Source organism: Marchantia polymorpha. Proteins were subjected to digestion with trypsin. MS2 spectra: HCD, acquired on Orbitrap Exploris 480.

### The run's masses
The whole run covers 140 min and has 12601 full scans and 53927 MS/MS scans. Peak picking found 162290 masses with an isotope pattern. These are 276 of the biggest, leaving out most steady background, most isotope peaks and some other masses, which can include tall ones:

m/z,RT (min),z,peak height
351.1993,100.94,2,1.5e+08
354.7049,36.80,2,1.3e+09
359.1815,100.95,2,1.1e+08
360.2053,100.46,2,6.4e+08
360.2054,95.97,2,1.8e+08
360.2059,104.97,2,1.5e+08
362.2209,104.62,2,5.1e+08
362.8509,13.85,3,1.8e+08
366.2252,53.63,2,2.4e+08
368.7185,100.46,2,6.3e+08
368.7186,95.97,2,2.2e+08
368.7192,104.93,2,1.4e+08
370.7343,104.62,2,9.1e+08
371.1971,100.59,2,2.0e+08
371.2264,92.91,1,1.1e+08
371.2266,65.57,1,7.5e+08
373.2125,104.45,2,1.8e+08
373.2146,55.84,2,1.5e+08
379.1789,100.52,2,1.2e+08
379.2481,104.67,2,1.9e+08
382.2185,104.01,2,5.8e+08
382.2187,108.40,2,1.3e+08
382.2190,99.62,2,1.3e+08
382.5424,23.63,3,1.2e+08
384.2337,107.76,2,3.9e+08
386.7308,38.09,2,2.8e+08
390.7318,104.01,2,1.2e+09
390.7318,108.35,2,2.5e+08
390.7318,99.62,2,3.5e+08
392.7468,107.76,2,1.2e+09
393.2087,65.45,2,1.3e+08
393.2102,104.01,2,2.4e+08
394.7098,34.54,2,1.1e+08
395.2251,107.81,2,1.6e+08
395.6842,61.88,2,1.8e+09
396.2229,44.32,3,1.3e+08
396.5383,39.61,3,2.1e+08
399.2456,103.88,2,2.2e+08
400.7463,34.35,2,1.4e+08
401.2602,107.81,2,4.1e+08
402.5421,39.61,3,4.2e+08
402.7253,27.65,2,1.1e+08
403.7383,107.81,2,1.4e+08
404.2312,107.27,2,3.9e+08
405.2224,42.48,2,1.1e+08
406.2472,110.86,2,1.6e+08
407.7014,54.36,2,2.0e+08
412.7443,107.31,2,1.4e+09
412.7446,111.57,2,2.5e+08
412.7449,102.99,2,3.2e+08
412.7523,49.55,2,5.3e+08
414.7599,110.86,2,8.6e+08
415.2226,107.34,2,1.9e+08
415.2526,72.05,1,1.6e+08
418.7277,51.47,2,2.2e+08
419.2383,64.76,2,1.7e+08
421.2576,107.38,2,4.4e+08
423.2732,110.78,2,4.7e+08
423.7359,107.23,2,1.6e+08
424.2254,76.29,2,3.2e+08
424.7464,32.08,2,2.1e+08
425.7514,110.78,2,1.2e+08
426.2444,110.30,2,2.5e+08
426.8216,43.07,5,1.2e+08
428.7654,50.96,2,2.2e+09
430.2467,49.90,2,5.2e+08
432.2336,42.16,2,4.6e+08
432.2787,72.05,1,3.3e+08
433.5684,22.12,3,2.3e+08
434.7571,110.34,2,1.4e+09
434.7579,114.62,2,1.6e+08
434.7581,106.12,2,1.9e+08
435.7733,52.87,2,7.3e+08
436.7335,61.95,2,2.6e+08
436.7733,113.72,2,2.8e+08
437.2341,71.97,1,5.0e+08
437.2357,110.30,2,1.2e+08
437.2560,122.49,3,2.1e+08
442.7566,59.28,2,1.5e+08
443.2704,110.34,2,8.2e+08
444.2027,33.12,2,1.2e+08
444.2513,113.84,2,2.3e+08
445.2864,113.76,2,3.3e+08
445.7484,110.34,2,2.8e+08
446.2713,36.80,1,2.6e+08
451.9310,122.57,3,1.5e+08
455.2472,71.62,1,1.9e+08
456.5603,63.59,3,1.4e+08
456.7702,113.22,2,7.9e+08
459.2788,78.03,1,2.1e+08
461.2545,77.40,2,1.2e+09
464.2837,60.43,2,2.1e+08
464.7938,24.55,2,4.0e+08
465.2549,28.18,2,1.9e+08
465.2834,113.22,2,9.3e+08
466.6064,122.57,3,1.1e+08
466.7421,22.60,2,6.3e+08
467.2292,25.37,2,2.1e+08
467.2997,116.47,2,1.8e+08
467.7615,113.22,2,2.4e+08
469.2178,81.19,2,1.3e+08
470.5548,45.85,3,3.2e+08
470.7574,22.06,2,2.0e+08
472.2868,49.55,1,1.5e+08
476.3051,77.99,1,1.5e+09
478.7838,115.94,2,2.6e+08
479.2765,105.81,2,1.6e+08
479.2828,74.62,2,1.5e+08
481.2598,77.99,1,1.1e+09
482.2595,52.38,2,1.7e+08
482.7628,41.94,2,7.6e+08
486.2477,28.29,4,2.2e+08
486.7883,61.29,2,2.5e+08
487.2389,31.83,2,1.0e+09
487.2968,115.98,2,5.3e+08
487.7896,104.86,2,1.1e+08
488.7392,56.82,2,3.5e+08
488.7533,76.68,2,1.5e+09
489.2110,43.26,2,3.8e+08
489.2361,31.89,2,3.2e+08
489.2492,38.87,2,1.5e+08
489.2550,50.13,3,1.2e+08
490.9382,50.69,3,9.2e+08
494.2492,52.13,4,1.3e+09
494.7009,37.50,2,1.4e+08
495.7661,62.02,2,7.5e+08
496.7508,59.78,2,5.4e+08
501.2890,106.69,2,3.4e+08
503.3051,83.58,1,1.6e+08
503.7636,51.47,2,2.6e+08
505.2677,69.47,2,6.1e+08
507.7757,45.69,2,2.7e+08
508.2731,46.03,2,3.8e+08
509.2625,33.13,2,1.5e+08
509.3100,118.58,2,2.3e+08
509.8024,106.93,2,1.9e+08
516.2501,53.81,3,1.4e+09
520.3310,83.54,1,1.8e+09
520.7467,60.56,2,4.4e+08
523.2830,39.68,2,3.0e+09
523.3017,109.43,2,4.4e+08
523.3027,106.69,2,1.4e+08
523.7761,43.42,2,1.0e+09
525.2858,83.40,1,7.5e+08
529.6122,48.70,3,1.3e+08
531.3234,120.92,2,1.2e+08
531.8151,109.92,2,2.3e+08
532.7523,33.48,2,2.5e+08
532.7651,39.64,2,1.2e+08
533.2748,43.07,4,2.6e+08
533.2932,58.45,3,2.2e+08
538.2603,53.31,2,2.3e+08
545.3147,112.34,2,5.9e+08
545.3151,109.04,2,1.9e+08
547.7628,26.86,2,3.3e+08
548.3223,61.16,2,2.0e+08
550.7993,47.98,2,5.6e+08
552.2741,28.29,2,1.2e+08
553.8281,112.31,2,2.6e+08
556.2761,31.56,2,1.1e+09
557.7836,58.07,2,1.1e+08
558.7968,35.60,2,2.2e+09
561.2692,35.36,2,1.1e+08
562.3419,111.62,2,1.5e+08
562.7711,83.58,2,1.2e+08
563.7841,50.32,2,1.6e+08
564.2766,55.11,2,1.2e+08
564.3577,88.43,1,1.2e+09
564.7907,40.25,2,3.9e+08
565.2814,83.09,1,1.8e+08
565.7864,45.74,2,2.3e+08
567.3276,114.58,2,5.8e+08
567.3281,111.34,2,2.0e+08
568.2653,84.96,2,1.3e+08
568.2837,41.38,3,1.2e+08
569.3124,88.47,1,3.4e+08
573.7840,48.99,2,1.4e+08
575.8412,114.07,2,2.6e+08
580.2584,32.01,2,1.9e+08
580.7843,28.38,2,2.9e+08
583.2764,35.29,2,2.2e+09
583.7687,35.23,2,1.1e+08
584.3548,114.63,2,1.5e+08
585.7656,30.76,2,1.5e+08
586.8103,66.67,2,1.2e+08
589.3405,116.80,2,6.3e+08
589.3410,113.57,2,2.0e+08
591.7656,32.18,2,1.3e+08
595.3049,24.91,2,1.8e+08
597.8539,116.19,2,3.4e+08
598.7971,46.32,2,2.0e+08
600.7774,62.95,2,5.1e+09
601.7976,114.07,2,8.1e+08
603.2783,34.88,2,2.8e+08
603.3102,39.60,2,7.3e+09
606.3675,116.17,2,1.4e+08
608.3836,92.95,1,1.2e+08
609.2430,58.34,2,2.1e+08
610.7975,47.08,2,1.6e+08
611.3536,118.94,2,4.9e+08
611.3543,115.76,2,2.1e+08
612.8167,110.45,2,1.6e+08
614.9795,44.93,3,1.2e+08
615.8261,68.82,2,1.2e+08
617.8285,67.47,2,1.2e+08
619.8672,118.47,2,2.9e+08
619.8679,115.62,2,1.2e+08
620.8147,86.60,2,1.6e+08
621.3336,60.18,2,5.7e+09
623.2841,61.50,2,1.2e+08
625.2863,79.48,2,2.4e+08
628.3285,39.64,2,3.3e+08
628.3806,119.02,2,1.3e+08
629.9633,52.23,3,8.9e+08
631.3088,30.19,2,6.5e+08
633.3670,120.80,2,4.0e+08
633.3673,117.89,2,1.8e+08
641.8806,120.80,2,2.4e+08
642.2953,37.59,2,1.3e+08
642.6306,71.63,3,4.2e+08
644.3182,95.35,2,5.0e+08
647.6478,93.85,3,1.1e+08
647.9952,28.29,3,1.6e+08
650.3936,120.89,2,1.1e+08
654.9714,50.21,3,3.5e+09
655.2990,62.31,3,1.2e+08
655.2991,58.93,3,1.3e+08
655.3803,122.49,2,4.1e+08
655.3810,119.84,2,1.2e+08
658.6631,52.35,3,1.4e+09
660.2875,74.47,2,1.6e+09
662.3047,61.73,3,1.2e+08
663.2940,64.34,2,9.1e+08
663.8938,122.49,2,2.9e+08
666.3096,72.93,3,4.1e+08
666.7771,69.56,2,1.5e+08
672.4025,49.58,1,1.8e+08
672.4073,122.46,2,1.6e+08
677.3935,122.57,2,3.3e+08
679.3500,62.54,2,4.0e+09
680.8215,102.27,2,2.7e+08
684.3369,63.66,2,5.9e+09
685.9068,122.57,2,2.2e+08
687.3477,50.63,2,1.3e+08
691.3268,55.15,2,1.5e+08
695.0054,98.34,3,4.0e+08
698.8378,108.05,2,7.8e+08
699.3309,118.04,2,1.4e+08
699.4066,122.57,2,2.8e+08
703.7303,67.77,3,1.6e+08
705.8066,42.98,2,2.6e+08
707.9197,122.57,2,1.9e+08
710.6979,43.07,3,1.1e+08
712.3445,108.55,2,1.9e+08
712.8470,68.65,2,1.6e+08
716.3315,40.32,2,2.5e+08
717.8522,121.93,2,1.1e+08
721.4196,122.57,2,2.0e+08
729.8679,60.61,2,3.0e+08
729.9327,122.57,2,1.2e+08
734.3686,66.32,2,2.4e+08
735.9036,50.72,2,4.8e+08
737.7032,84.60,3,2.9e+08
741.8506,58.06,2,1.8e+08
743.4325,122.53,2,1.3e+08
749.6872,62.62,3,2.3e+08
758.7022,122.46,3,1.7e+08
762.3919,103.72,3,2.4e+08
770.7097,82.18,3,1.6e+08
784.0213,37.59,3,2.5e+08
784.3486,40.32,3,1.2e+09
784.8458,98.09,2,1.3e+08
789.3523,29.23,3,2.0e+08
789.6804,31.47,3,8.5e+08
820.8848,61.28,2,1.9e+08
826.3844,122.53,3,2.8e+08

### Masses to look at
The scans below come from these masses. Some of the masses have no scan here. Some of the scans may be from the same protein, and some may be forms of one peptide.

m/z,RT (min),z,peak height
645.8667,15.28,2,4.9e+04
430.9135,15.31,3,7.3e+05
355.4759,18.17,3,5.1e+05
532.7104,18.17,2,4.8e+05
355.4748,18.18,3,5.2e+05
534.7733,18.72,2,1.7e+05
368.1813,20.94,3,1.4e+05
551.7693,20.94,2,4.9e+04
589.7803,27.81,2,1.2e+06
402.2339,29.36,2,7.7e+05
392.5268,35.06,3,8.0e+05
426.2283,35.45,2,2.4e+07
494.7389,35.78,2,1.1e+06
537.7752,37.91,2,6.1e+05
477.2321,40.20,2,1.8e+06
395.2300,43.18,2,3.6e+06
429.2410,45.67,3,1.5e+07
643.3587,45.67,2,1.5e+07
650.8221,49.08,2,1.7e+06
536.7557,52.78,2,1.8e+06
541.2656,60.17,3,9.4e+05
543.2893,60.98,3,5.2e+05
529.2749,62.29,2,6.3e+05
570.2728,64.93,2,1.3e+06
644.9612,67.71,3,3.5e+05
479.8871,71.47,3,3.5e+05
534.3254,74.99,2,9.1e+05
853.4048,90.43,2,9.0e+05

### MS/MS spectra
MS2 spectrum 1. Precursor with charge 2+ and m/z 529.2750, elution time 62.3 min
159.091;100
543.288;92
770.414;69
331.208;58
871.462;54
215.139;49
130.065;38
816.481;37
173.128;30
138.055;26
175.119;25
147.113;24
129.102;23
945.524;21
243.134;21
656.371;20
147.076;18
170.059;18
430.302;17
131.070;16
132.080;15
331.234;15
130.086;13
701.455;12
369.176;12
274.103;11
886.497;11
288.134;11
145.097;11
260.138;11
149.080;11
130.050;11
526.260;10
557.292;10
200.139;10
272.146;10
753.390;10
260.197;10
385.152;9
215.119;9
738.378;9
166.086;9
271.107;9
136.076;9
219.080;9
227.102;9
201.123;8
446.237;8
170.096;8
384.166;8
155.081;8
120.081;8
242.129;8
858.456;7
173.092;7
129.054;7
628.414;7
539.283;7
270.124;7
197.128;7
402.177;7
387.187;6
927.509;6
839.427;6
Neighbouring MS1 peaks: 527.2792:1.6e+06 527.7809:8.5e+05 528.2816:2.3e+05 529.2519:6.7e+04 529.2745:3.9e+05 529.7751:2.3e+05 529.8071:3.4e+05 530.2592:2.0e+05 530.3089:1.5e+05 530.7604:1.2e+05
Peak assignments: [(175.119, "y1"), (331.208, "y3"), (446.237, "y4"), (543.288, "y5"), (272.146, "y5²⁺"), (656.371, "y6"), (770.414, "y7"), (871.462, "y8"), (288.134, "b2"), (402.177, "b3"), (526.260, "y5-NH3"), (753.390, "y7-NH3"), (270.124, "b2-H2O"), (384.166, "b3-H2O"), (385.152, "b3-NH3"), (260.138, "a2"), (369.176, "int. PDGV"), (159.091, "Imm-W")]
First choice: WTNLPDGVR
Assignment confidence: secure
Source protein: DUF7792 domain-containing protein (AXG93_812s1000, A0A176VZH1)
Looks chimeric with: LEDGTIVAIK [z=2] - y1 147.113, b2 243.134, y2 260.197, y3 331.234, y4 430.302, y7 701.455, y8 816.481, y9 945.524

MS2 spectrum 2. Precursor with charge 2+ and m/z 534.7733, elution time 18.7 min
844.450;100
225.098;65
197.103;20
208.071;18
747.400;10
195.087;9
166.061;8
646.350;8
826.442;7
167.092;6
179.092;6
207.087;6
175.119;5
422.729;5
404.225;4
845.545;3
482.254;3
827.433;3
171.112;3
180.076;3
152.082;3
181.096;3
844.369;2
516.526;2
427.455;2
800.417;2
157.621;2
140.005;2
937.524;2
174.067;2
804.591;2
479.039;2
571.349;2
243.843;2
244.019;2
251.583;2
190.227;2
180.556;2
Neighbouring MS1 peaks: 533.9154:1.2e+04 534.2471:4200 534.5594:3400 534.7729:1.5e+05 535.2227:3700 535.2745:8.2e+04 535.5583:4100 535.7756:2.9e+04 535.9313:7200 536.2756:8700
Peak assignments: [(175.119, "y1"), (404.225, "y3"), (646.350, "y5"), (747.400, "y6"), (844.450, "y7"), (422.729, "y7²⁺"), (225.098, "b2"), (826.442, "y7-H2O"), (482.254, "y8-H2O²⁺"), (207.087, "b2-H2O"), (197.103, "a2")]
First choice: SHPTIETQR
Assignment confidence: secure
Source protein: Alkaline/neutral invertase (AXG93_2528s2080, A0A176WNW2)

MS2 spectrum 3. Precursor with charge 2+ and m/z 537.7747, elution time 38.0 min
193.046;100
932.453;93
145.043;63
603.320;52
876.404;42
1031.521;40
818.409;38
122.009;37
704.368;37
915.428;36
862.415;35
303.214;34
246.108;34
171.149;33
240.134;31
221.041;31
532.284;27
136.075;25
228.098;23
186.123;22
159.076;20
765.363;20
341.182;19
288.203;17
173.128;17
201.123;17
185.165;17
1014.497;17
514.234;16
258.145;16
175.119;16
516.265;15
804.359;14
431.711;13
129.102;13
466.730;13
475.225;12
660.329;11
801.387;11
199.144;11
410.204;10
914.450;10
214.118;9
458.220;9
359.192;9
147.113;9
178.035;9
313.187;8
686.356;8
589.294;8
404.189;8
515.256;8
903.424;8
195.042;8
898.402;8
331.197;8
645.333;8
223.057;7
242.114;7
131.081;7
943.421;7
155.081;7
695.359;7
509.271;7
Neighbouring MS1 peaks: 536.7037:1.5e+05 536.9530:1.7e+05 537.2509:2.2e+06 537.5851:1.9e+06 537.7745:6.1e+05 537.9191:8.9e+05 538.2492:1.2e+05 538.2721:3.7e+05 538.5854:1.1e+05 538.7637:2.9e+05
Peak assignments: [(175.119, "y1"), (288.203, "y2"), (589.294, "y5"), (660.329, "y6"), (876.404, "y8"), (199.144, "b2"), (171.149, "a2")]
First choice: VVSEAGEDLR
Assignment confidence: probable
Source protein: Mce/MlaD domain-containing protein (AXG93_2960s1170, A0A176W732)

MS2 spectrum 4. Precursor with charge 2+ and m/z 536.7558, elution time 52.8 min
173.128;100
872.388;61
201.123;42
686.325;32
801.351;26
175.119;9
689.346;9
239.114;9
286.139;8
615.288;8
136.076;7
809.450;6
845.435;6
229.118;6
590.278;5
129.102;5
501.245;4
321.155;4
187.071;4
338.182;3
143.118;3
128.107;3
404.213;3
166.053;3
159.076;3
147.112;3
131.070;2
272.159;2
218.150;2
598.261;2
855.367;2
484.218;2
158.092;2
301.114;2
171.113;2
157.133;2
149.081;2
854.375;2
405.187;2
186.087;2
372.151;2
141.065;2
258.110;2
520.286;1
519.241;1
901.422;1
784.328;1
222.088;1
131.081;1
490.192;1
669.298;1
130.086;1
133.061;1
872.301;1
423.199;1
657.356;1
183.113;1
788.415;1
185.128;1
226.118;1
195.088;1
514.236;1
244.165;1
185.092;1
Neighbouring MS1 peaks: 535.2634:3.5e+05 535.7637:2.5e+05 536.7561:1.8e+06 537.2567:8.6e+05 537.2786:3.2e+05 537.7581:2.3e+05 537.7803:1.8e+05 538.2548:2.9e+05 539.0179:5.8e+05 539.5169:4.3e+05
Peak assignments: [(175.119, "y1"), (338.182, "y2"), (501.245, "y3"), (615.288, "y4"), (686.325, "y5"), (801.351, "y6"), (872.388, "y7"), (201.123, "b2"), (272.159, "b3"), (158.092, "y1-NH3"), (321.155, "y2-NH3"), (484.218, "y3-NH3"), (598.261, "y4-NH3"), (669.298, "y5-NH3"), (784.328, "y6-NH3"), (854.375, "y7-H2O"), (855.367, "y7-NH3"), (183.113, "b2-H2O"), (173.128, "a2"), (244.165, "a3"), (157.133, "int. LA-CO"), (159.076, "int. AD-CO"), (185.128, "int. LA"), (186.087, "int. AN"), (187.071, "int. AD"), (258.110, "int. ADA"), (301.114, "int. DAN"), (372.151, "int. ADAN"), (136.076, "Imm-Y")]
First choice: SLADANYYR
Assignment confidence: secure
Source protein: Band 7 domain-containing protein (AXG93_1793s1200, A0A176WG14)

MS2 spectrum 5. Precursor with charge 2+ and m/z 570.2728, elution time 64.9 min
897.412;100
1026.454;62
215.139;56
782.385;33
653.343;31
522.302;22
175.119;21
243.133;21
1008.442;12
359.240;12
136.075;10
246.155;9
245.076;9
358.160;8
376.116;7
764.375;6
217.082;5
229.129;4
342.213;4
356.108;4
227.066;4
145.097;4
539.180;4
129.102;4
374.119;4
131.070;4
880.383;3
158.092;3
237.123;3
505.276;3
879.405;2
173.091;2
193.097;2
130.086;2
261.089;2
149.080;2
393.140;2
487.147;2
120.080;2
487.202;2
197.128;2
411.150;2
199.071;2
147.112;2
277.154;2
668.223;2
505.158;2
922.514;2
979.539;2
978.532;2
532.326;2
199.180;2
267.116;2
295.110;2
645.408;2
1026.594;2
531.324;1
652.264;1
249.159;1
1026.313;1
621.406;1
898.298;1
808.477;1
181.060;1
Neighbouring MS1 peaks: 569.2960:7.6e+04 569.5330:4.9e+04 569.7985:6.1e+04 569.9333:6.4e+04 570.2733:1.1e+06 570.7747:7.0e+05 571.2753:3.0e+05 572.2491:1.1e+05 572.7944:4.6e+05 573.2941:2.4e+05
Peak assignments: [(175.119, "y1"), (246.155, "y2"), (359.240, "y3"), (522.302, "y4"), (653.343, "y5"), (782.385, "y6"), (897.412, "y7"), (1026.454, "y8"), (243.133, "b2"), (358.160, "b3"), (487.202, "b4"), (158.092, "y1-NH3"), (229.129, "y2-NH3"), (342.213, "y3-NH3"), (505.276, "y4-NH3"), (764.375, "y6-H2O"), (879.405, "y7-H2O"), (880.383, "y7-NH3"), (1008.442, "y8-H2O"), (215.139, "a2"), (217.082, "int. ED-CO"), (227.066, "int. ED-H2O"), (245.076, "int. ED"), (249.159, "int. YL-CO"), (261.089, "int. EM"), (267.116, "int. MY-CO"), (277.154, "int. YL"), (295.110, "int. MY"), (356.108, "int. EDE-H2O"), (374.119, "int. EDE"), (376.116, "int. DEM"), (505.158, "int. EDEM"), (539.180, "int. DEMY"), (136.075, "Imm-Y")]
First choice: IEDEMYLAR
Assignment confidence: secure
Source protein: Band 7 domain-containing protein (AXG93_1793s1200, A0A176WG14)

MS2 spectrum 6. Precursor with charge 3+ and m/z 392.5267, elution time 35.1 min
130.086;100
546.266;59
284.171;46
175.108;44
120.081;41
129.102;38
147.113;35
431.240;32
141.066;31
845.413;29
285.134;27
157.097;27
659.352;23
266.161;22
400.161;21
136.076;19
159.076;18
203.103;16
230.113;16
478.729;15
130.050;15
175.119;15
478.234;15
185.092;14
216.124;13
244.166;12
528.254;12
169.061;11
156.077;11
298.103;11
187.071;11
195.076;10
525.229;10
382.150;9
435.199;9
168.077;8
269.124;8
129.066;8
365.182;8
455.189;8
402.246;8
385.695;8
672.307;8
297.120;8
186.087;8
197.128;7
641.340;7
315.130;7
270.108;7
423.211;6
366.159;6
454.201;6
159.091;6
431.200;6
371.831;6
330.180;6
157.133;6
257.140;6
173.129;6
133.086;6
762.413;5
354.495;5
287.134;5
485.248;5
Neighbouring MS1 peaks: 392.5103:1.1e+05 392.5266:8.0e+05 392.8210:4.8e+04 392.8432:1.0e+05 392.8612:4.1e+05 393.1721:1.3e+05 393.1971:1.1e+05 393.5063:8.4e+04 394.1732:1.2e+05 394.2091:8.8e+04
Peak assignments: [(147.113, "y1"), (284.171, "y2"), (431.240, "y3"), (216.124, "y3²⁺"), (546.266, "y4"), (659.352, "y5"), (330.180, "y5²⁺"), (845.413, "y7"), (423.211, "y7²⁺"), (203.103, "b2"), (129.102, "y1-H2O"), (130.086, "y1-NH3"), (266.161, "y2-H2O"), (528.254, "y4-H2O"), (641.340, "y5-H2O"), (385.695, "y6-H2O²⁺"), (478.234, "y8-H2O²⁺"), (478.729, "y8-NH3²⁺"), (185.092, "b2-H2O"), (175.108, "a2"), (159.076, "int. GE-CO"), (169.061, "int. GE-H2O"), (186.087, "int. QG"), (187.071, "int. GE"), (230.113, "int. TQ"), (257.140, "int. FH-CO"), (269.124, "int. TQG-H2O"), (285.134, "int. FH"), (287.134, "int. TQG"), (297.120, "int. QGE-H2O"), (315.130, "int. QGE"), (400.161, "int. DFH"), (120.081, "Imm-F")]
First choice: TTQGEIDFHK
Assignment confidence: secure
Source protein: Peroxiredoxin (AXG93_903s1190, A0A176VZA8)

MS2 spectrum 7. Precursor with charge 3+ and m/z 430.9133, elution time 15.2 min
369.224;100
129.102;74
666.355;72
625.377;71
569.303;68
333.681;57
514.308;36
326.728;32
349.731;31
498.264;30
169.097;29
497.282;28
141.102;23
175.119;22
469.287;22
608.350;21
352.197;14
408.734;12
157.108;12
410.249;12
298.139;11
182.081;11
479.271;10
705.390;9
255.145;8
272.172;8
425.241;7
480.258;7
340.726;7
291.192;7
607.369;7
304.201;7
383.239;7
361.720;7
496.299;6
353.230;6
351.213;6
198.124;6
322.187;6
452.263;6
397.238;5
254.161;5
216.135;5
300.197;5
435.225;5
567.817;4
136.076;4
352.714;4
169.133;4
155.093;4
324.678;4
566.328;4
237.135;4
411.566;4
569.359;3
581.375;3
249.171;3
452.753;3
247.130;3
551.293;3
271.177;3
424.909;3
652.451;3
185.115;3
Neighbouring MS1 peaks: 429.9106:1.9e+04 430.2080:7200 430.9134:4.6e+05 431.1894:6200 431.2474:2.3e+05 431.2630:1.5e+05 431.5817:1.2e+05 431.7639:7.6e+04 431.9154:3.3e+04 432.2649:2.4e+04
Peak assignments: [(175.119, "y1"), (272.172, "y2"), (369.224, "y3"), (185.115, "y3²⁺"), (498.264, "y4"), (569.303, "y5"), (666.355, "y6"), (333.681, "y6²⁺"), (567.817, "y11²⁺"), (254.161, "b2"), (353.230, "b3"), (410.249, "b4"), (497.282, "b5"), (625.377, "b6"), (361.720, "b7²⁺"), (397.238, "b8²⁺"), (157.108, "y1-H2O"), (255.145, "y2-NH3"), (351.213, "y3-H2O"), (352.197, "y3-NH3"), (551.293, "y5-H2O"), (324.678, "y6-H2O²⁺"), (237.135, "b2-NH3"), (479.271, "b5-H2O"), (480.258, "b5-NH3"), (607.369, "b6-H2O"), (608.350, "b6-NH3"), (352.714, "b7-H2O²⁺"), (452.753, "b9-H2O²⁺"), (469.287, "a5"), (424.909, "prec-H2O³⁺"), (425.241, "prec-NH3³⁺"), (141.102, "int. PA-CO"), (169.097, "int. PA"), (198.124, "int. SK-H2O"), (216.135, "int. SK"), (298.139, "int. PAE"), (566.328, "int. PVGSKP")]
First choice: RPVGSKPAEPPR
Assignment confidence: secure
Source protein: DUF7792 domain-containing protein (AXG93_812s1000, A0A176VZH1)

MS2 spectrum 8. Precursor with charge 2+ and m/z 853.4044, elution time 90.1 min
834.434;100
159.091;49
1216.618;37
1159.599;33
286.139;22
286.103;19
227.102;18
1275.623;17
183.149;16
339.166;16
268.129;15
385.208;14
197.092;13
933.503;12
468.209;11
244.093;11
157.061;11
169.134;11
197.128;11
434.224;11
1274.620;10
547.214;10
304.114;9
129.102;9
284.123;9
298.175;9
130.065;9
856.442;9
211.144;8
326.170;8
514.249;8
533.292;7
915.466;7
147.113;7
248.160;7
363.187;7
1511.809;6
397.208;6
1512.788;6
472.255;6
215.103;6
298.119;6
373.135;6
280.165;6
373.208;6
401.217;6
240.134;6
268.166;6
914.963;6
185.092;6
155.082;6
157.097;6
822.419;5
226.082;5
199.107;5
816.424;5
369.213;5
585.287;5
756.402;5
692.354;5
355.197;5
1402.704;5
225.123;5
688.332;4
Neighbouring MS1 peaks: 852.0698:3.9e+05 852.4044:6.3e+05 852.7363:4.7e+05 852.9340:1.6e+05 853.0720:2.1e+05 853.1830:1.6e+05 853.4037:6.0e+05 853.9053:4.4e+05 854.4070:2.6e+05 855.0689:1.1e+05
Peak assignments: [(147.113, "y1"), (363.187, "y3"), (434.224, "y4"), (533.292, "y5"), (834.434, "y8"), (933.503, "y9"), (1159.599, "y11"), (1216.618, "y12"), (1402.704, "y13"), (304.114, "b3"), (547.214, "b5"), (129.102, "y1-H2O"), (816.424, "y8-H2O"), (157.061, "b2-H2O"), (286.103, "b3-H2O"), (155.082, "int. GP"), (169.134, "int. VP-CO"), (197.128, "int. VP"), (199.107, "int. PE-CO"), (227.102, "int. PE"), (284.123, "int. GPE"), (326.170, "int. PEV"), (401.217, "int. VPGF"), (472.255, "int. PGFVA"), (159.091, "Imm-W")]
First choice: SSEWGPEVPGFVASEK
Assignment confidence: secure
Source protein: Phosphoinositide phospholipase C (AXG93_1293s1010, A0A176WG03)

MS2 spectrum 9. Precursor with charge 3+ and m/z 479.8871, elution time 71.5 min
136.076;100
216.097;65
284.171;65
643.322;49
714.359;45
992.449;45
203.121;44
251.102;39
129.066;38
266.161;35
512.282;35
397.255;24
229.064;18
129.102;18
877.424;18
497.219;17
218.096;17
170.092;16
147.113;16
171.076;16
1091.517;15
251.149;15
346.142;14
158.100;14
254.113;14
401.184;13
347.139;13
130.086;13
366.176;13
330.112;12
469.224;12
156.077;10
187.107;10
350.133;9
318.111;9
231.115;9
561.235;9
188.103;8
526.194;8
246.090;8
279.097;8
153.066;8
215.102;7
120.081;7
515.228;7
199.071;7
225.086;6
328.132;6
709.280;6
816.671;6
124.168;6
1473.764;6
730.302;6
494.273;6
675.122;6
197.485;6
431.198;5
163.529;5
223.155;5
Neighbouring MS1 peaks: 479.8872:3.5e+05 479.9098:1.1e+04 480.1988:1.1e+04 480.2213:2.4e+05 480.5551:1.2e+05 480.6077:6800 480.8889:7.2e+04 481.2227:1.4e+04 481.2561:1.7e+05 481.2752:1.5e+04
Peak assignments: [(147.113, "y1"), (284.171, "y2"), (397.255, "y3"), (512.282, "y4"), (643.322, "y5"), (714.359, "y6"), (877.424, "y7"), (992.449, "y8"), (1091.517, "y9"), (216.097, "b2"), (347.139, "b3"), (561.235, "b5"), (129.102, "y1-H2O"), (130.086, "y1-NH3"), (266.161, "y2-H2O"), (494.273, "y4-H2O"), (199.071, "b2-NH3"), (330.112, "b3-NH3"), (188.103, "a2"), (187.107, "int. VD-CO"), (203.121, "int. MV-CO"), (215.102, "int. VD"), (218.096, "int. NM-CO"), (223.155, "int. IH-CO"), (231.115, "int. MV"), (246.090, "int. NM"), (251.102, "int. DY-CO"), (251.149, "int. IH"), (279.097, "int. DY"), (318.111, "int. AMD"), (346.142, "int. MVD"), (350.133, "int. DYA"), (366.176, "int. DIH"), (431.198, "int. AMDI"), (497.219, "int. MDIH"), (136.076, "Imm-Y")]
First choice: TNMVDYAMDIHK
Assignment confidence: secure
Source protein: Eukaryotic translation initiation factor 3 subunit E (AXG93_3960s1480, A0A176VI58)

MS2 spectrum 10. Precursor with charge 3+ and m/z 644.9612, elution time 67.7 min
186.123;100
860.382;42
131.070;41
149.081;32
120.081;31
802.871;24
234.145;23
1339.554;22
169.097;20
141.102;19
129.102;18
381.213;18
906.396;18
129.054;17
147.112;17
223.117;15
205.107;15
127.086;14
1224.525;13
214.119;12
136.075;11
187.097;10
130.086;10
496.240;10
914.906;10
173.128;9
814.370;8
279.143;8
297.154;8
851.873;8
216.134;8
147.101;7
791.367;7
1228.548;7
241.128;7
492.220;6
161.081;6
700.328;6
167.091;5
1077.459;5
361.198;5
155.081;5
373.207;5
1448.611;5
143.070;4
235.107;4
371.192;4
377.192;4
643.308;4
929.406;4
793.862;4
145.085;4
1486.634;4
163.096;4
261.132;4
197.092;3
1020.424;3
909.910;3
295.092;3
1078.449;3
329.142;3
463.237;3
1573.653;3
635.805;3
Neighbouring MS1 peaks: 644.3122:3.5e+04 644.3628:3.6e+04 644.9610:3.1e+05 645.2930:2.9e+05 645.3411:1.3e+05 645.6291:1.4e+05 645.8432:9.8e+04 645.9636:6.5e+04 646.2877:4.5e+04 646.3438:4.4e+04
Peak assignments: [(147.112, "y1"), (234.145, "y2"), (381.213, "y3"), (496.240, "y4"), (643.308, "y5"), (700.328, "y6"), (814.370, "y7"), (929.406, "y8"), (1228.548, "y11"), (802.871, "y14²⁺"), (860.382, "y15²⁺"), (909.910, "y16²⁺"), (214.119, "b2"), (329.142, "b3"), (129.102, "y1-H2O"), (130.086, "y1-NH3"), (216.134, "y2-H2O"), (793.862, "y14-H2O²⁺"), (851.873, "y15-NH3²⁺"), (197.092, "b2-NH3"), (186.123, "a2"), (235.107, "int. FS"), (377.192, "int. GYR"), (492.220, "int. DGYR"), (120.081, "Imm-F"), (136.075, "Imm-Y")]
First choice: NVDGYRPTTDNGFDFSK
Assignment confidence: secure
Source protein: Alkaline/neutral invertase (AXG93_2528s2080, A0A176WNW2)

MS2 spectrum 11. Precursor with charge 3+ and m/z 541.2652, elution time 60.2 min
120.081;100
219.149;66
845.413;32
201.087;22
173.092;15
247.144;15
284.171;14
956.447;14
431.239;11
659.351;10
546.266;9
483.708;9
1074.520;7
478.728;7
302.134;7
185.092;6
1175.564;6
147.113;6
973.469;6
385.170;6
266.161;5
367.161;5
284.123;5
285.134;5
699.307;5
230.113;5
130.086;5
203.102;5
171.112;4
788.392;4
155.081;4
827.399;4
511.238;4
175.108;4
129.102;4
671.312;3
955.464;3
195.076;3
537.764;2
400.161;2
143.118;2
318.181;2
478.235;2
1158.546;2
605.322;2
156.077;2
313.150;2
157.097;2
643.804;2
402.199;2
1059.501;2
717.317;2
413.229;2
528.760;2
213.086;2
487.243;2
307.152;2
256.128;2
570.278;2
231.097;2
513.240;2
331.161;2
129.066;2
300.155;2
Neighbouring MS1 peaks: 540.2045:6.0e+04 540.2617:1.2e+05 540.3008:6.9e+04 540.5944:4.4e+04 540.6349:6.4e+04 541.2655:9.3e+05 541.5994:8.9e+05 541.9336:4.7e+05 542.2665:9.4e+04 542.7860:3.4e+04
Compared with scan 6, the neutral mass is about 446.22 Da heavier. The peaks in common include that scan's y1, y2, y3, y4, y5 and y7.
Peak assignments: [(147.113, "y1"), (284.171, "y2"), (431.239, "y3"), (546.266, "y4"), (659.351, "y5"), (788.392, "y6"), (845.413, "y7"), (973.469, "y8"), (487.243, "y8²⁺"), (1074.520, "y9"), (537.764, "y9²⁺"), (1175.564, "y10"), (247.144, "b2"), (318.181, "b3"), (129.102, "y1-H2O"), (130.086, "y1-NH3"), (266.161, "y2-H2O"), (413.229, "y3-H2O"), (827.399, "y7-H2O"), (955.464, "y8-H2O"), (956.447, "y8-NH3"), (478.235, "y8-H2O²⁺"), (478.728, "y8-NH3²⁺"), (528.760, "y9-H2O²⁺"), (1158.546, "y10-NH3"), (643.804, "y11-H2O²⁺"), (1059.501, "b10-NH3"), (219.149, "a2"), (143.118, "int. VA-CO"), (171.112, "int. VA"), (173.092, "int. AE-CO"), (175.108, "int. TT-CO"), (185.092, "int. TT-H2O"), (201.087, "int. AE"), (203.102, "int. TT"), (213.086, "int. ET-H2O"), (230.113, "int. TQ"), (231.097, "int. ET"), (284.123, "int. AET-H2O"), (285.134, "int. FH"), (300.155, "int. VAE"), (302.134, "int. AET"), (313.150, "int. TTQ-H2O"), (331.161, "int. TTQ"), (400.161, "int. DFH"), (120.081, "Imm-F")]
First choice: FVAETTQGEIDFHK
Assignment confidence: secure
Source protein: Peroxiredoxin (AXG93_903s1190, A0A176VZA8)

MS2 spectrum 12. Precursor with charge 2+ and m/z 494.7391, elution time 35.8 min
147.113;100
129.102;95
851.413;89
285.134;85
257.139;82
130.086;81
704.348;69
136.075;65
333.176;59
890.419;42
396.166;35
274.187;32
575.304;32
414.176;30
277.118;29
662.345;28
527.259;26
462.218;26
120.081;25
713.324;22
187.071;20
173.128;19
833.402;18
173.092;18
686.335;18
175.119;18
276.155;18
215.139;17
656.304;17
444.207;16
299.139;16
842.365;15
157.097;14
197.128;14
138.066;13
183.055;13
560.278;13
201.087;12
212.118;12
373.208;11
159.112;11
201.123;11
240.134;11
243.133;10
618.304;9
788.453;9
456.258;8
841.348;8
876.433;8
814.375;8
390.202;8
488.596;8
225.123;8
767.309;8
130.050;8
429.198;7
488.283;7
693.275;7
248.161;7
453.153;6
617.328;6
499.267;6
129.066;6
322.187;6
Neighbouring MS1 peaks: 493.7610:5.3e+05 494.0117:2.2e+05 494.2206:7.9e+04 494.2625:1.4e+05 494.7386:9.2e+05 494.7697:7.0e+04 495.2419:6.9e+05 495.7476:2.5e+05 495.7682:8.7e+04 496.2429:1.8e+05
Peak assignments: [(147.113, "y1"), (276.155, "y2"), (333.176, "y3"), (462.218, "y4"), (575.304, "y5"), (704.348, "y6"), (851.413, "y7"), (285.134, "b2"), (414.176, "b3"), (527.259, "b4"), (656.304, "b5"), (713.324, "b6"), (842.365, "b7"), (129.102, "y1-H2O"), (130.086, "y1-NH3"), (444.207, "y4-H2O"), (686.335, "y6-H2O"), (833.402, "y7-H2O"), (396.166, "b3-H2O"), (257.139, "a2"), (499.267, "a4"), (814.375, "a7"), (187.071, "int. EG"), (215.139, "int. EL-CO"), (225.123, "int. EL-H2O"), (243.133, "int. EL"), (277.118, "int. FE"), (390.202, "int. FEL"), (429.198, "int. ELEG"), (120.081, "Imm-F")]
First choice: HFELEGEK
Assignment confidence: secure
Source protein: Phosphoinositide phospholipase C (AXG93_1293s1010, A0A176WG03)

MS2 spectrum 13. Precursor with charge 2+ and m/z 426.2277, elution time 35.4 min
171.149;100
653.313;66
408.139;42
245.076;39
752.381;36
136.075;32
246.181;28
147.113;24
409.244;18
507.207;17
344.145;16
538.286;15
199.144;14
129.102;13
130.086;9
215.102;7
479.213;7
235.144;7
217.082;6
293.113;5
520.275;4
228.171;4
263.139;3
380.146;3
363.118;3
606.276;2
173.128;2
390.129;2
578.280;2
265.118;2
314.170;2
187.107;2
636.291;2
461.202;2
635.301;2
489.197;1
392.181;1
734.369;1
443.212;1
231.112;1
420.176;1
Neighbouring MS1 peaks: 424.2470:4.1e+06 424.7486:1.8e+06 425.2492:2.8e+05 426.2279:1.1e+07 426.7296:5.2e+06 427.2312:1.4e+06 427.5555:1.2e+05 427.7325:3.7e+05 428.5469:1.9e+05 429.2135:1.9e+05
Peak assignments: [(147.113, "y1"), (246.181, "y2"), (409.244, "y3"), (538.286, "y4"), (653.313, "y5"), (752.381, "y6"), (199.144, "b2"), (314.170, "b3"), (443.212, "b4"), (606.276, "b5"), (129.102, "y1-H2O"), (130.086, "y1-NH3"), (228.171, "y2-H2O"), (520.275, "y4-H2O"), (635.301, "y5-H2O"), (636.291, "y5-NH3"), (734.369, "y6-H2O"), (171.149, "a2"), (578.280, "a5"), (187.107, "int. VD-CO"), (215.102, "int. VD"), (217.082, "int. DE-CO"), (235.144, "int. YV-CO"), (245.076, "int. DE"), (263.139, "int. YV"), (265.118, "int. EY-CO"), (293.113, "int. EY"), (344.145, "int. VDE"), (390.129, "int. DEY-H2O"), (392.181, "int. EYV"), (408.139, "int. DEY"), (507.207, "int. VDEY"), (136.075, "Imm-Y")]
First choice: VVDEYVK
Assignment confidence: secure
Source protein: Phosphoinositide phospholipase C (AXG93_1293s1010, A0A176WG03)

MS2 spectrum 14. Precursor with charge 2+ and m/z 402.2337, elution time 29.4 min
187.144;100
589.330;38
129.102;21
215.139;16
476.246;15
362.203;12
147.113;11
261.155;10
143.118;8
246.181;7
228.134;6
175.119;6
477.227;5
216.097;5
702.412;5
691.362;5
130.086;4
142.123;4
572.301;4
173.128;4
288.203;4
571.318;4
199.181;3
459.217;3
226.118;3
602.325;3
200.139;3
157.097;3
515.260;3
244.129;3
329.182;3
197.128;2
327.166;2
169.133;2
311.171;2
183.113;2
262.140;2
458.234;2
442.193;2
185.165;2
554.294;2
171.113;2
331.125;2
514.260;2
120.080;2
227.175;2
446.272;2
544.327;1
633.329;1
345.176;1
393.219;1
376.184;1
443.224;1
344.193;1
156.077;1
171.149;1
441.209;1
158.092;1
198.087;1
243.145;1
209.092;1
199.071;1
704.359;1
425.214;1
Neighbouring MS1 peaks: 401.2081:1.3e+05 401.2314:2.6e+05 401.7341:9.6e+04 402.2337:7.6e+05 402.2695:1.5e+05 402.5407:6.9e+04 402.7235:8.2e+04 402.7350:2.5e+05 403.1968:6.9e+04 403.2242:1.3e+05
Peak assignments: [(147.113, "y1"), (261.155, "y2"), (362.203, "y3"), (476.246, "y4"), (589.330, "y5"), (702.412, "y6"), (215.139, "b2"), (129.102, "y1-H2O"), (130.086, "y1-NH3"), (243.145, "y2-H2O"), (244.129, "y2-NH3"), (344.193, "y3-H2O"), (345.176, "y3-NH3"), (458.234, "y4-H2O"), (459.217, "y4-NH3"), (571.318, "y5-H2O"), (572.301, "y5-NH3"), (197.128, "b2-H2O"), (187.144, "a2"), (198.087, "int. NT-H2O"), (199.181, "int. LL-CO"), (200.139, "int. LN-CO"), (216.097, "int. NT"), (227.175, "int. LL"), (228.134, "int. LN"), (311.171, "int. LNT-H2O"), (329.182, "int. LNT"), (443.224, "int. LNTN")]
First choice: TLLNTNK
Assignment confidence: secure
Source protein: Uncharacterized protein (AXG93_4689s1630, A0A176WN56)

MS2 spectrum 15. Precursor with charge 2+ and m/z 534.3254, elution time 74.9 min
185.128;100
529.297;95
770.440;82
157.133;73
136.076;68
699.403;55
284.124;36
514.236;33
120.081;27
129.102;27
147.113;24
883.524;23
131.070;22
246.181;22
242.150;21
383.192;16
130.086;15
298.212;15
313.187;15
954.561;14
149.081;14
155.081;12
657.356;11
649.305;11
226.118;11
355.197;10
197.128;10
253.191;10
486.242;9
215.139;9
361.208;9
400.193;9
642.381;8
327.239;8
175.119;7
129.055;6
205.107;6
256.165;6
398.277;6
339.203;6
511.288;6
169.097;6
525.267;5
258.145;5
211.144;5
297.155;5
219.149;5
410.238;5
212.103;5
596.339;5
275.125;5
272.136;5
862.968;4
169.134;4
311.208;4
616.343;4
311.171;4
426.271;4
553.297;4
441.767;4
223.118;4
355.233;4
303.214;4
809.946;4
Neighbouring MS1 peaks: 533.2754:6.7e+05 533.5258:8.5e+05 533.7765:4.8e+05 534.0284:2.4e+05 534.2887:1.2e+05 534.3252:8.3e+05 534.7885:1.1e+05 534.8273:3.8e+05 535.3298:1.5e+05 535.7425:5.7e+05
Peak assignments: [(147.113, "y1"), (246.181, "y2"), (361.208, "y3"), (529.297, "y5"), (642.381, "y6"), (699.403, "y7"), (770.440, "y8"), (883.524, "y9"), (954.561, "y10"), (185.128, "b2"), (298.212, "b3"), (426.271, "b5"), (129.102, "y1-H2O"), (130.086, "y1-NH3"), (511.288, "y5-H2O"), (157.133, "a2"), (398.277, "a5"), (169.097, "int. PA"), (211.144, "int. LP"), (242.150, "int. IAG"), (256.165, "int. AIA"), (284.124, "int. PAD"), (313.187, "int. AIAG"), (339.203, "int. AGLP"), (355.233, "int. IAGL"), (383.192, "int. PADV")]
First choice: IAIAGLPADVK
Assignment confidence: secure
Source protein: Phosphoinositide phospholipase C (AXG93_1293s1010, A0A176WG03)

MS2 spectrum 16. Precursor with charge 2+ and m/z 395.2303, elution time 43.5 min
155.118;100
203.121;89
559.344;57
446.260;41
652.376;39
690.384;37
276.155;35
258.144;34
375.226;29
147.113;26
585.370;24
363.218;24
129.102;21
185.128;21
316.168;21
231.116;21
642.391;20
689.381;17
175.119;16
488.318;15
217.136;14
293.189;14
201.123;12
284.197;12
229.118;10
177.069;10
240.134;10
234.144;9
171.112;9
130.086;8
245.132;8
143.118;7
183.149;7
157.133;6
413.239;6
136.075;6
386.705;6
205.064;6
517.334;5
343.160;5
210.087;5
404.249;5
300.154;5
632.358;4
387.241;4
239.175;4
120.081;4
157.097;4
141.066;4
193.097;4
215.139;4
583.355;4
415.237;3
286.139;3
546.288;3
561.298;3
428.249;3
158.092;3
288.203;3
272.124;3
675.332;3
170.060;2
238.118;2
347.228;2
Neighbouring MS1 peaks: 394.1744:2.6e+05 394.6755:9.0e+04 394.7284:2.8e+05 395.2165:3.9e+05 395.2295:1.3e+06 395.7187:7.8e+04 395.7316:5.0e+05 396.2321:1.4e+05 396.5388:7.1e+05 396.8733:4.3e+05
Peak assignments: [(147.113, "y1"), (276.155, "y2"), (375.226, "y3"), (446.260, "y4"), (559.344, "y5"), (690.384, "y6"), (231.116, "b2"), (415.237, "b4"), (129.102, "y1-H2O"), (130.086, "y1-NH3"), (258.144, "y2-H2O"), (428.249, "y4-H2O"), (203.121, "a2"), (387.241, "a4"), (143.118, "int. AV-CO"), (157.133, "int. IA-CO"), (171.112, "int. AV"), (185.128, "int. IA"), (201.123, "int. VE-CO"), (217.136, "int. MI-CO"), (229.118, "int. VE"), (245.132, "int. MI"), (284.197, "int. IAV"), (300.154, "int. AVE"), (316.168, "int. MIA"), (413.239, "int. IAVE")]
First choice: VMIAVEK
Assignment confidence: secure
Source protein: Band 7 domain-containing protein (AXG93_1793s1200, A0A176WG14)

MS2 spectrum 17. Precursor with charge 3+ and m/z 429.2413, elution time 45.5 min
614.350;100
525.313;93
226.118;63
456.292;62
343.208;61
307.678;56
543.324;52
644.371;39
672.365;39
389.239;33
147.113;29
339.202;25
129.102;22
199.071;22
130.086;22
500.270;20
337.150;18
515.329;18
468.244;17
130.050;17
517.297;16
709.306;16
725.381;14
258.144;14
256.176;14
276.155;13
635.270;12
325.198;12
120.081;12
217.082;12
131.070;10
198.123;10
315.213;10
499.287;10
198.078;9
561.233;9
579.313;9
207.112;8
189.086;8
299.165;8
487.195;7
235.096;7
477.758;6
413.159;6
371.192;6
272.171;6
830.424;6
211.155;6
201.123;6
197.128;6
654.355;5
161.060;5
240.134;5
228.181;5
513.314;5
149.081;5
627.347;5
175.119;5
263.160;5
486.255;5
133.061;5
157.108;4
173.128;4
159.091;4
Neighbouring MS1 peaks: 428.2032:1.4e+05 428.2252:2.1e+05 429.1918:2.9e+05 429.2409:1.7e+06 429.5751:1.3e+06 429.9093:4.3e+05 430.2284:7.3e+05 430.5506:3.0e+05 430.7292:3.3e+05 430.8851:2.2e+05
Peak assignments: [(147.113, "y1"), (276.155, "y2"), (389.239, "y3"), (517.297, "y4"), (614.350, "y5"), (307.678, "y5²⁺"), (830.424, "y7"), (256.176, "b2"), (343.208, "b3"), (456.292, "b4"), (543.324, "b5"), (672.365, "b6"), (129.102, "y1-H2O"), (130.086, "y1-NH3"), (258.144, "y2-H2O"), (499.287, "y4-H2O"), (500.270, "y4-NH3"), (299.165, "y5-NH3²⁺"), (725.381, "y6-H2O"), (120.081, "b2-NH3²⁺"), (325.198, "b3-H2O"), (525.313, "b5-H2O"), (263.160, "b5-H2O²⁺"), (654.355, "b6-H2O"), (228.181, "a2"), (315.213, "a3"), (515.329, "a5"), (644.371, "a6"), (173.128, "int. SL-CO"), (189.086, "int. SE-CO"), (198.123, "int. PQ-CO"), (199.071, "int. SE-H2O"), (201.123, "int. SL"), (217.082, "int. SE"), (226.118, "int. PQ"), (339.202, "int. PQL"), (371.192, "int. QLE"), (468.244, "int. EPQL")]
First choice: RVSLSEPQLEK
Assignment confidence: secure
Source protein: Phosphoinositide phospholipase C (AXG93_1293s1010, A0A176WG03)

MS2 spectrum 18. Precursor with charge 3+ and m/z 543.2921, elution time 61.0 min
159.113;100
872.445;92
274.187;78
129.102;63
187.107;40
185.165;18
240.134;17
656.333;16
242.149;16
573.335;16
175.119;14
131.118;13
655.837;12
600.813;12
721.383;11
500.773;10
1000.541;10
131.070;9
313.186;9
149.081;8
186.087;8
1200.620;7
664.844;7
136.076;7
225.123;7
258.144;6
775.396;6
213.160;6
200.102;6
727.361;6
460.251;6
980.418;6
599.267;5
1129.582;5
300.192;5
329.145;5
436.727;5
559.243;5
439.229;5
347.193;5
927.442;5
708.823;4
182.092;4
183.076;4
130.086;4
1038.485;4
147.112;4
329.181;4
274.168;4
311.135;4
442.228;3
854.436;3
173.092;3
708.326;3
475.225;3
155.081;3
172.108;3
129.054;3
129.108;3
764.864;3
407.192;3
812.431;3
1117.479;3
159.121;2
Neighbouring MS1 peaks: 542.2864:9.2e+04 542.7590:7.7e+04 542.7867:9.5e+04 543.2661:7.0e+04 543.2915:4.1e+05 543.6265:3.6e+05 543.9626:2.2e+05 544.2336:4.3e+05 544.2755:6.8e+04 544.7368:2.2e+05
Peak assignments: [(175.119, "y1"), (274.187, "y2"), (460.251, "y4"), (573.335, "y5"), (775.396, "y7"), (872.445, "y8"), (436.727, "y8²⁺"), (1000.541, "y9"), (500.773, "y9²⁺"), (1129.582, "y10"), (1200.620, "y11"), (600.813, "y11²⁺"), (664.844, "y12²⁺"), (721.383, "y13²⁺"), (187.107, "b2"), (300.192, "b3"), (854.436, "y8-H2O"), (655.837, "y12-H2O²⁺"), (656.333, "y12-NH3²⁺"), (159.113, "a2"), (172.108, "int. QA-CO"), (185.165, "int. VL-CO"), (200.102, "int. QA"), (213.160, "int. VL"), (240.134, "int. EK-H2O"), (242.149, "int. LQ"), (258.144, "int. EK"), (311.135, "int. QAE-H2O"), (313.186, "int. LQA"), (329.145, "int. QAE"), (329.181, "int. AEK"), (442.228, "int. LQAE"), (599.267, "int. PSDLAD")]
First choice: SVLQAEKPSDLADVR
Assignment confidence: secure
Source protein: Protein transport protein SEC23 (AXG93_3719s1380, A0A176VM71)

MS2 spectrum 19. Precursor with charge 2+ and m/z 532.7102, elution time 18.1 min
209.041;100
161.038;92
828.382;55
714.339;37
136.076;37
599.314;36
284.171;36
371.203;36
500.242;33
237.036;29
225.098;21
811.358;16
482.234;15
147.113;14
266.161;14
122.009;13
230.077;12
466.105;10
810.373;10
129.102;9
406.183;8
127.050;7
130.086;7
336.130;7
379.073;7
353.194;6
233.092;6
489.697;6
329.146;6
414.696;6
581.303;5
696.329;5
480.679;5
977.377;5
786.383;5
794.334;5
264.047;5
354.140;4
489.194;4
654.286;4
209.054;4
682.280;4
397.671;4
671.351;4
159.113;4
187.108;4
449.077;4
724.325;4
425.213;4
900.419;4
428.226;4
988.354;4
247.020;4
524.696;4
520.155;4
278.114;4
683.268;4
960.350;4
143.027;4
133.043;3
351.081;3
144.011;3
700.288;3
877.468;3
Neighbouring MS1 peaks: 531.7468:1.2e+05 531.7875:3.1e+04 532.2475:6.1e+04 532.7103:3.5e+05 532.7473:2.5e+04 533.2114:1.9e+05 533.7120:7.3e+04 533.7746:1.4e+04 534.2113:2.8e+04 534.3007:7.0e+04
Peak assignments: [(147.113, "y1"), (284.171, "y2"), (371.203, "y3"), (500.242, "y4"), (599.314, "y5"), (714.339, "y6"), (828.382, "y7"), (414.696, "y7²⁺"), (977.377, "y8"), (489.194, "y8²⁺"), (237.036, "b2"), (351.081, "b3"), (466.105, "b4"), (129.102, "y1-H2O"), (130.086, "y1-NH3"), (266.161, "y2-H2O"), (353.194, "y3-H2O"), (482.234, "y4-H2O"), (581.303, "y5-H2O"), (696.329, "y6-H2O"), (810.373, "y7-H2O"), (811.358, "y7-NH3"), (406.183, "y7-NH3²⁺"), (960.350, "y8-NH3"), (480.679, "y8-NH3²⁺"), (449.077, "b4-NH3"), (209.041, "a2"), (225.098, "int. SH"), (230.077, "int. ND"), (264.047, "int. C[+45.9877]N"), (329.146, "int. NDV"), (336.130, "int. ESH-H2O"), (354.140, "int. ESH"), (379.073, "int. C[+45.9877]ND")]
First choice: SC[+45.9877]NDVESHK
Assignment confidence: secure
Source protein: Peroxiredoxin (AXG93_903s1190, A0A176VZA8)

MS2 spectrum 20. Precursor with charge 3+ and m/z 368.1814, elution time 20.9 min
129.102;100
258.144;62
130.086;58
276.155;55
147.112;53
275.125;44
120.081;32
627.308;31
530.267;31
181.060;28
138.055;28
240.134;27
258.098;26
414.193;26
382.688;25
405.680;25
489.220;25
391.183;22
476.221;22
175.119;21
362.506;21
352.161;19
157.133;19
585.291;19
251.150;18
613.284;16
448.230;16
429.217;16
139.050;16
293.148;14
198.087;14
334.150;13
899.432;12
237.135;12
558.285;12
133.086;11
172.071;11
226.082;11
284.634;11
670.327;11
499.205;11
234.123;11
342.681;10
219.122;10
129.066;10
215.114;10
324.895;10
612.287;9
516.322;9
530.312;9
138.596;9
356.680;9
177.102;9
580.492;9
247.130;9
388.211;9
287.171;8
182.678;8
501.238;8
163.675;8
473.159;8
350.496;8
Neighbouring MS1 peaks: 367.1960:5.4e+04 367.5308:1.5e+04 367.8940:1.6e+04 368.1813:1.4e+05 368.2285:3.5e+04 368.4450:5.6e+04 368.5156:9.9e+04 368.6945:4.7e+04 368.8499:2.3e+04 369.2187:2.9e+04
Peak assignments: [(147.112, "y1"), (276.155, "y2"), (391.183, "y3"), (627.308, "y5"), (382.688, "y6²⁺"), (226.082, "b2"), (476.221, "b4"), (613.284, "b5"), (356.680, "b6²⁺"), (414.193, "b7²⁺"), (129.102, "y1-H2O"), (130.086, "y1-NH3"), (258.144, "y2-H2O"), (405.680, "b7-NH3²⁺"), (198.087, "a2"), (448.230, "a4"), (585.291, "a5"), (362.506, "prec-NH3³⁺"), (352.161, "int. HVD"), (388.211, "int. LHH"), (489.220, "int. HHVD")]
First choice: [-17.0265]-QNLHHVDEK
Assignment confidence: secure
Source protein: Dof-type domain-containing protein (MARPO_0040s0134, A0A2R6X304)

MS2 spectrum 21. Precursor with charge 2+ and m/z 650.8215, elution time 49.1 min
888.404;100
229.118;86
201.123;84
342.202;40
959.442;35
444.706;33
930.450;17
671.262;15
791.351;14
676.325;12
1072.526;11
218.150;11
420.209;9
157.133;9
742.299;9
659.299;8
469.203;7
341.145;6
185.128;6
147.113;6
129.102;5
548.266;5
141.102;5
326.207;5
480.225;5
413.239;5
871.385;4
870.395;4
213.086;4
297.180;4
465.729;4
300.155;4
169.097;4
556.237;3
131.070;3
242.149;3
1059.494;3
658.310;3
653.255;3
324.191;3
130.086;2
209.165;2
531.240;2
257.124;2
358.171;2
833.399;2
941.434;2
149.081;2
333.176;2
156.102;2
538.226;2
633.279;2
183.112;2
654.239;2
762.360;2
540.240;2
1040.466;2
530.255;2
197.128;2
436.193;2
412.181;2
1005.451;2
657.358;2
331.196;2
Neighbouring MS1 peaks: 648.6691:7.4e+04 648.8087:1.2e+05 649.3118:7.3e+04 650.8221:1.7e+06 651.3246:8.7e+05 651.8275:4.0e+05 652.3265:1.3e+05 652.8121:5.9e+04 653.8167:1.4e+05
Peak assignments: [(147.113, "y1"), (218.150, "y2"), (333.176, "y3"), (420.209, "y4"), (548.266, "y5"), (676.325, "y6"), (791.351, "y7"), (888.404, "y8"), (444.706, "y8²⁺"), (959.442, "y9"), (480.225, "y9²⁺"), (1072.526, "y10"), (229.118, "b2"), (342.202, "b3"), (413.239, "b4"), (129.102, "y1-H2O"), (130.086, "y1-NH3"), (530.255, "y5-H2O"), (531.240, "y5-NH3"), (658.310, "y6-H2O"), (659.299, "y6-NH3"), (870.395, "y8-H2O"), (871.385, "y8-NH3"), (436.193, "y8-NH3²⁺"), (941.434, "y9-H2O"), (324.191, "b3-H2O"), (201.123, "a2"), (141.102, "int. AP-CO"), (157.133, "int. LA-CO"), (169.097, "int. AP"), (185.128, "int. LA"), (213.086, "int. PD"), (257.124, "int. QQ"), (341.145, "int. PDQ"), (412.181, "int. APDQ"), (469.203, "int. PDQQ"), (556.237, "int. PDQQS"), (671.262, "int. PDQQSD")]
First choice: DILAPDQQSDAK
Assignment confidence: secure
Source protein: Protein transport protein SEC23 (AXG93_3719s1380, A0A176VM71)

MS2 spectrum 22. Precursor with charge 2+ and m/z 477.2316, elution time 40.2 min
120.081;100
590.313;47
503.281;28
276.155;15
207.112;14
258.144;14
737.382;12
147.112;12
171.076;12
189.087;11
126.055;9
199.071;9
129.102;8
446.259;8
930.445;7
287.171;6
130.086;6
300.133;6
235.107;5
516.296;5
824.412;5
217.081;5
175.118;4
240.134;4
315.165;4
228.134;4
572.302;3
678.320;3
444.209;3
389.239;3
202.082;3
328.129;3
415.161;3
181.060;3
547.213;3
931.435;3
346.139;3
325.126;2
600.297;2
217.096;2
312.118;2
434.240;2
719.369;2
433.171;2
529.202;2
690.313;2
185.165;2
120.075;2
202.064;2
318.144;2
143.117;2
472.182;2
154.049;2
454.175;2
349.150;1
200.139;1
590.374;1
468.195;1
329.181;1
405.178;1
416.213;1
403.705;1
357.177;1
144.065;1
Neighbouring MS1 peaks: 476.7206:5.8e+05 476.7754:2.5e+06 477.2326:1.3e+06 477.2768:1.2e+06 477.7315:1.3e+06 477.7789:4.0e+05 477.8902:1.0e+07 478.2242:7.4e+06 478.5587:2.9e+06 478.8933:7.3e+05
Peak assignments: [(147.112, "y1"), (276.155, "y2"), (389.239, "y3"), (446.259, "y4"), (503.281, "y5"), (590.313, "y6"), (737.382, "y7"), (824.412, "y8"), (217.081, "b2"), (129.102, "y1-H2O"), (130.086, "y1-NH3"), (258.144, "y2-H2O"), (572.302, "y6-H2O"), (719.369, "y7-H2O"), (403.705, "y8-H2O²⁺"), (199.071, "b2-H2O"), (346.139, "b3-H2O"), (433.171, "b4-H2O"), (547.213, "b6-H2O"), (189.087, "a2"), (202.082, "int. SGG"), (207.112, "int. SF-CO"), (217.096, "int. SF-H2O"), (228.134, "int. GGI"), (235.107, "int. SF"), (315.165, "int. SGGI"), (349.150, "int. FSGG"), (357.177, "int. GGIE"), (120.081, "Imm-F")]
First choice: ESFSGGIEK
Assignment confidence: secure
Source protein: Origin recognition complex subunit 1 (AXG93_4689s1570, A0A176WKH3)

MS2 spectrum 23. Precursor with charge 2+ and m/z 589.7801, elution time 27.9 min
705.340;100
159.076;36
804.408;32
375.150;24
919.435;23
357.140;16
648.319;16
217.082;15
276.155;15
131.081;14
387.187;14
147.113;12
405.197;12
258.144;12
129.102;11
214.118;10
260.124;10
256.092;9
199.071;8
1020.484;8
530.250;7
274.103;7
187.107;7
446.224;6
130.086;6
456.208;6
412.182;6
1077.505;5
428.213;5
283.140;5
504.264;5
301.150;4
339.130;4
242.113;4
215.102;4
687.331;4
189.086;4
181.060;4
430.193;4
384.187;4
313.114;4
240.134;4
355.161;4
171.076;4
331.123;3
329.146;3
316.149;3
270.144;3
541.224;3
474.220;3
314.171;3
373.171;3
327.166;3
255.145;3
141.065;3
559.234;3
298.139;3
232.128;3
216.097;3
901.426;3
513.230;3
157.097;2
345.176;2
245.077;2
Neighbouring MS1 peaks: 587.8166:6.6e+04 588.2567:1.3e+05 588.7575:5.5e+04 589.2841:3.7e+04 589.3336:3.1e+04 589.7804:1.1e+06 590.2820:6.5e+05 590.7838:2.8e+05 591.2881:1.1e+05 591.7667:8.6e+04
Peak assignments: [(147.113, "y1"), (276.155, "y2"), (405.197, "y3"), (504.264, "y4"), (648.319, "y6"), (705.340, "y7"), (804.408, "y8"), (919.435, "y9"), (1020.484, "y10"), (1077.505, "y11"), (159.076, "b2"), (260.124, "b3"), (375.150, "b4"), (474.220, "b5"), (129.102, "y1-H2O"), (130.086, "y1-NH3"), (258.144, "y2-H2O"), (387.187, "y3-H2O"), (316.149, "y6-NH3²⁺"), (687.331, "y7-H2O"), (901.426, "y9-H2O"), (530.250, "y11-H2O²⁺"), (141.065, "b2-H2O"), (242.113, "b3-H2O"), (357.140, "b4-H2O"), (456.208, "b5-H2O"), (513.230, "b6-H2O"), (131.081, "a2"), (232.128, "a3"), (446.224, "a5"), (157.097, "int. VG"), (187.107, "int. SV"), (189.086, "int. TD-CO"), (199.071, "int. TD-H2O"), (214.118, "int. VGG"), (215.102, "int. DV"), (217.082, "int. TD"), (256.092, "int. GTD-H2O"), (274.103, "int. GTD"), (301.150, "int. VGGS"), (329.146, "int. DVGG"), (373.171, "int. GTDV")]
First choice: TGTDVGGSVEEK
Assignment confidence: secure
Source protein: Origin recognition complex subunit 1 (AXG93_4689s1570, A0A176WKH3)

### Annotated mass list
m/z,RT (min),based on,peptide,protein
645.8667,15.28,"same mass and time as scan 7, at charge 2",RPVGSKPAEPPR,DUF7792 domain-containing protein (A0A176VZH1)
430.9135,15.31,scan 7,RPVGSKPAEPPR,DUF7792 domain-containing protein (A0A176VZH1)
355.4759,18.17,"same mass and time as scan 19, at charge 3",SC[+45.9877]NDVESHK,Peroxiredoxin (A0A176VZA8)
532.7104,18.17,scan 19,SC[+45.9877]NDVESHK,Peroxiredoxin (A0A176VZA8)
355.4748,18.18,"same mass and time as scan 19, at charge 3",SC[+45.9877]NDVESHK,Peroxiredoxin (A0A176VZA8)
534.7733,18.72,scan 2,SHPTIETQR,Alkaline/neutral invertase (A0A176WNW2)
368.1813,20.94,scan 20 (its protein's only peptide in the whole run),[-17.0265]-QNLHHVDEK,Dof-type domain-containing protein (A0A2R6X304) (rests on one peptide)
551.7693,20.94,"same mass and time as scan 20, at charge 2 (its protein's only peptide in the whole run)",[-17.0265]-QNLHHVDEK,Dof-type domain-containing protein (A0A2R6X304) (rests on one peptide)
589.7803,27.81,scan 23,TGTDVGGSVEEK,Origin recognition complex subunit 1 (A0A176WKH3)
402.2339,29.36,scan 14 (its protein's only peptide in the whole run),TLLNTNK,Uncharacterized protein (A0A176WN56) (rests on one peptide)
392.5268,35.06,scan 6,TTQGEIDFHK,Peroxiredoxin (A0A176VZA8)
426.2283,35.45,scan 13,VVDEYVK,Phosphoinositide phospholipase C (A0A176WG03)
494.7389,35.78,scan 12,HFELEGEK,Phosphoinositide phospholipase C (A0A176WG03)
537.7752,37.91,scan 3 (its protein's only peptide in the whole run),VVSEAGEDLR,Mce/MlaD domain-containing protein (A0A176W732) (rests on one peptide)
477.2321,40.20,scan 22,ESFSGGIEK,Origin recognition complex subunit 1 (A0A176WKH3)
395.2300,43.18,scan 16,VMIAVEK,Band 7 domain-containing protein (A0A176WG14)
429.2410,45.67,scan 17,RVSLSEPQLEK,Phosphoinositide phospholipase C (A0A176WG03)
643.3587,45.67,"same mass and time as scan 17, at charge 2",RVSLSEPQLEK,Phosphoinositide phospholipase C (A0A176WG03)
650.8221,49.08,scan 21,DILAPDQQSDAK,Protein transport protein SEC23 (A0A176VM71)
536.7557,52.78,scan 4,SLADANYYR,Band 7 domain-containing protein (A0A176WG14)
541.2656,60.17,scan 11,FVAETTQGEIDFHK,Peroxiredoxin (A0A176VZA8)
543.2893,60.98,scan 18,SVLQAEKPSDLADVR,Protein transport protein SEC23 (A0A176VM71)
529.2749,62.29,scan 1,WTNLPDGVR,DUF7792 domain-containing protein (A0A176VZH1)
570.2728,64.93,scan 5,IEDEMYLAR,Band 7 domain-containing protein (A0A176WG14)
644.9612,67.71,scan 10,NVDGYRPTTDNGFDFSK,Alkaline/neutral invertase (A0A176WNW2)
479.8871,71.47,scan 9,TNMVDYAMDIHK,Eukaryotic translation initiation factor 3 subunit E (A0A176VI58)
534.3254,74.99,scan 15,IAIAGLPADVK,Phosphoinositide phospholipase C (A0A176WG03)
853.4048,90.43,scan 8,SSEWGPEVPGFVASEK,Phosphoinositide phospholipase C (A0A176WG03)

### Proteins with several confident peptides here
- Scans 1 and 7: 2 peptides of DUF7792 domain-containing protein (AXG93_812s1000, A0A176VZH1). These scans cover residues 361-372 and 663-671 of its 699 residues.
- Scans 2 and 10: 2 peptides of Alkaline/neutral invertase (AXG93_2528s2080, A0A176WNW2). These scans cover residues 23-39 and 47-55 of its 587 residues.
- Scans 4, 5 and 16: 3 peptides of Band 7 domain-containing protein (AXG93_1793s1200, A0A176WG14). These scans cover residues 252-258, 304-312 and 315-323 of its 384 residues.
- Scans 6, 11 and 19: 3 peptides of Peroxiredoxin (AXG93_903s1190, A0A176VZA8). These scans cover residues 49-62 and 107-115 of its 258 residues.
- Scans 8, 12, 13, 15 and 17: 5 peptides of Phosphoinositide phospholipase C (AXG93_1293s1010, A0A176WG03). These scans cover residues 308-323, 383-400, 559-569 and 651-658 of its 661 residues.
- Scans 18 and 21: 2 peptides of Protein transport protein SEC23 (AXG93_3719s1380, A0A176VM71). These scans cover residues 94-105 and 719-733 of its 957 residues.
- Scans 22 and 23: 2 peptides of Origin recognition complex subunit 1 (AXG93_4689s1570, A0A176WKH3). These scans cover residues 290-301 and 888-896 of its 1343 residues.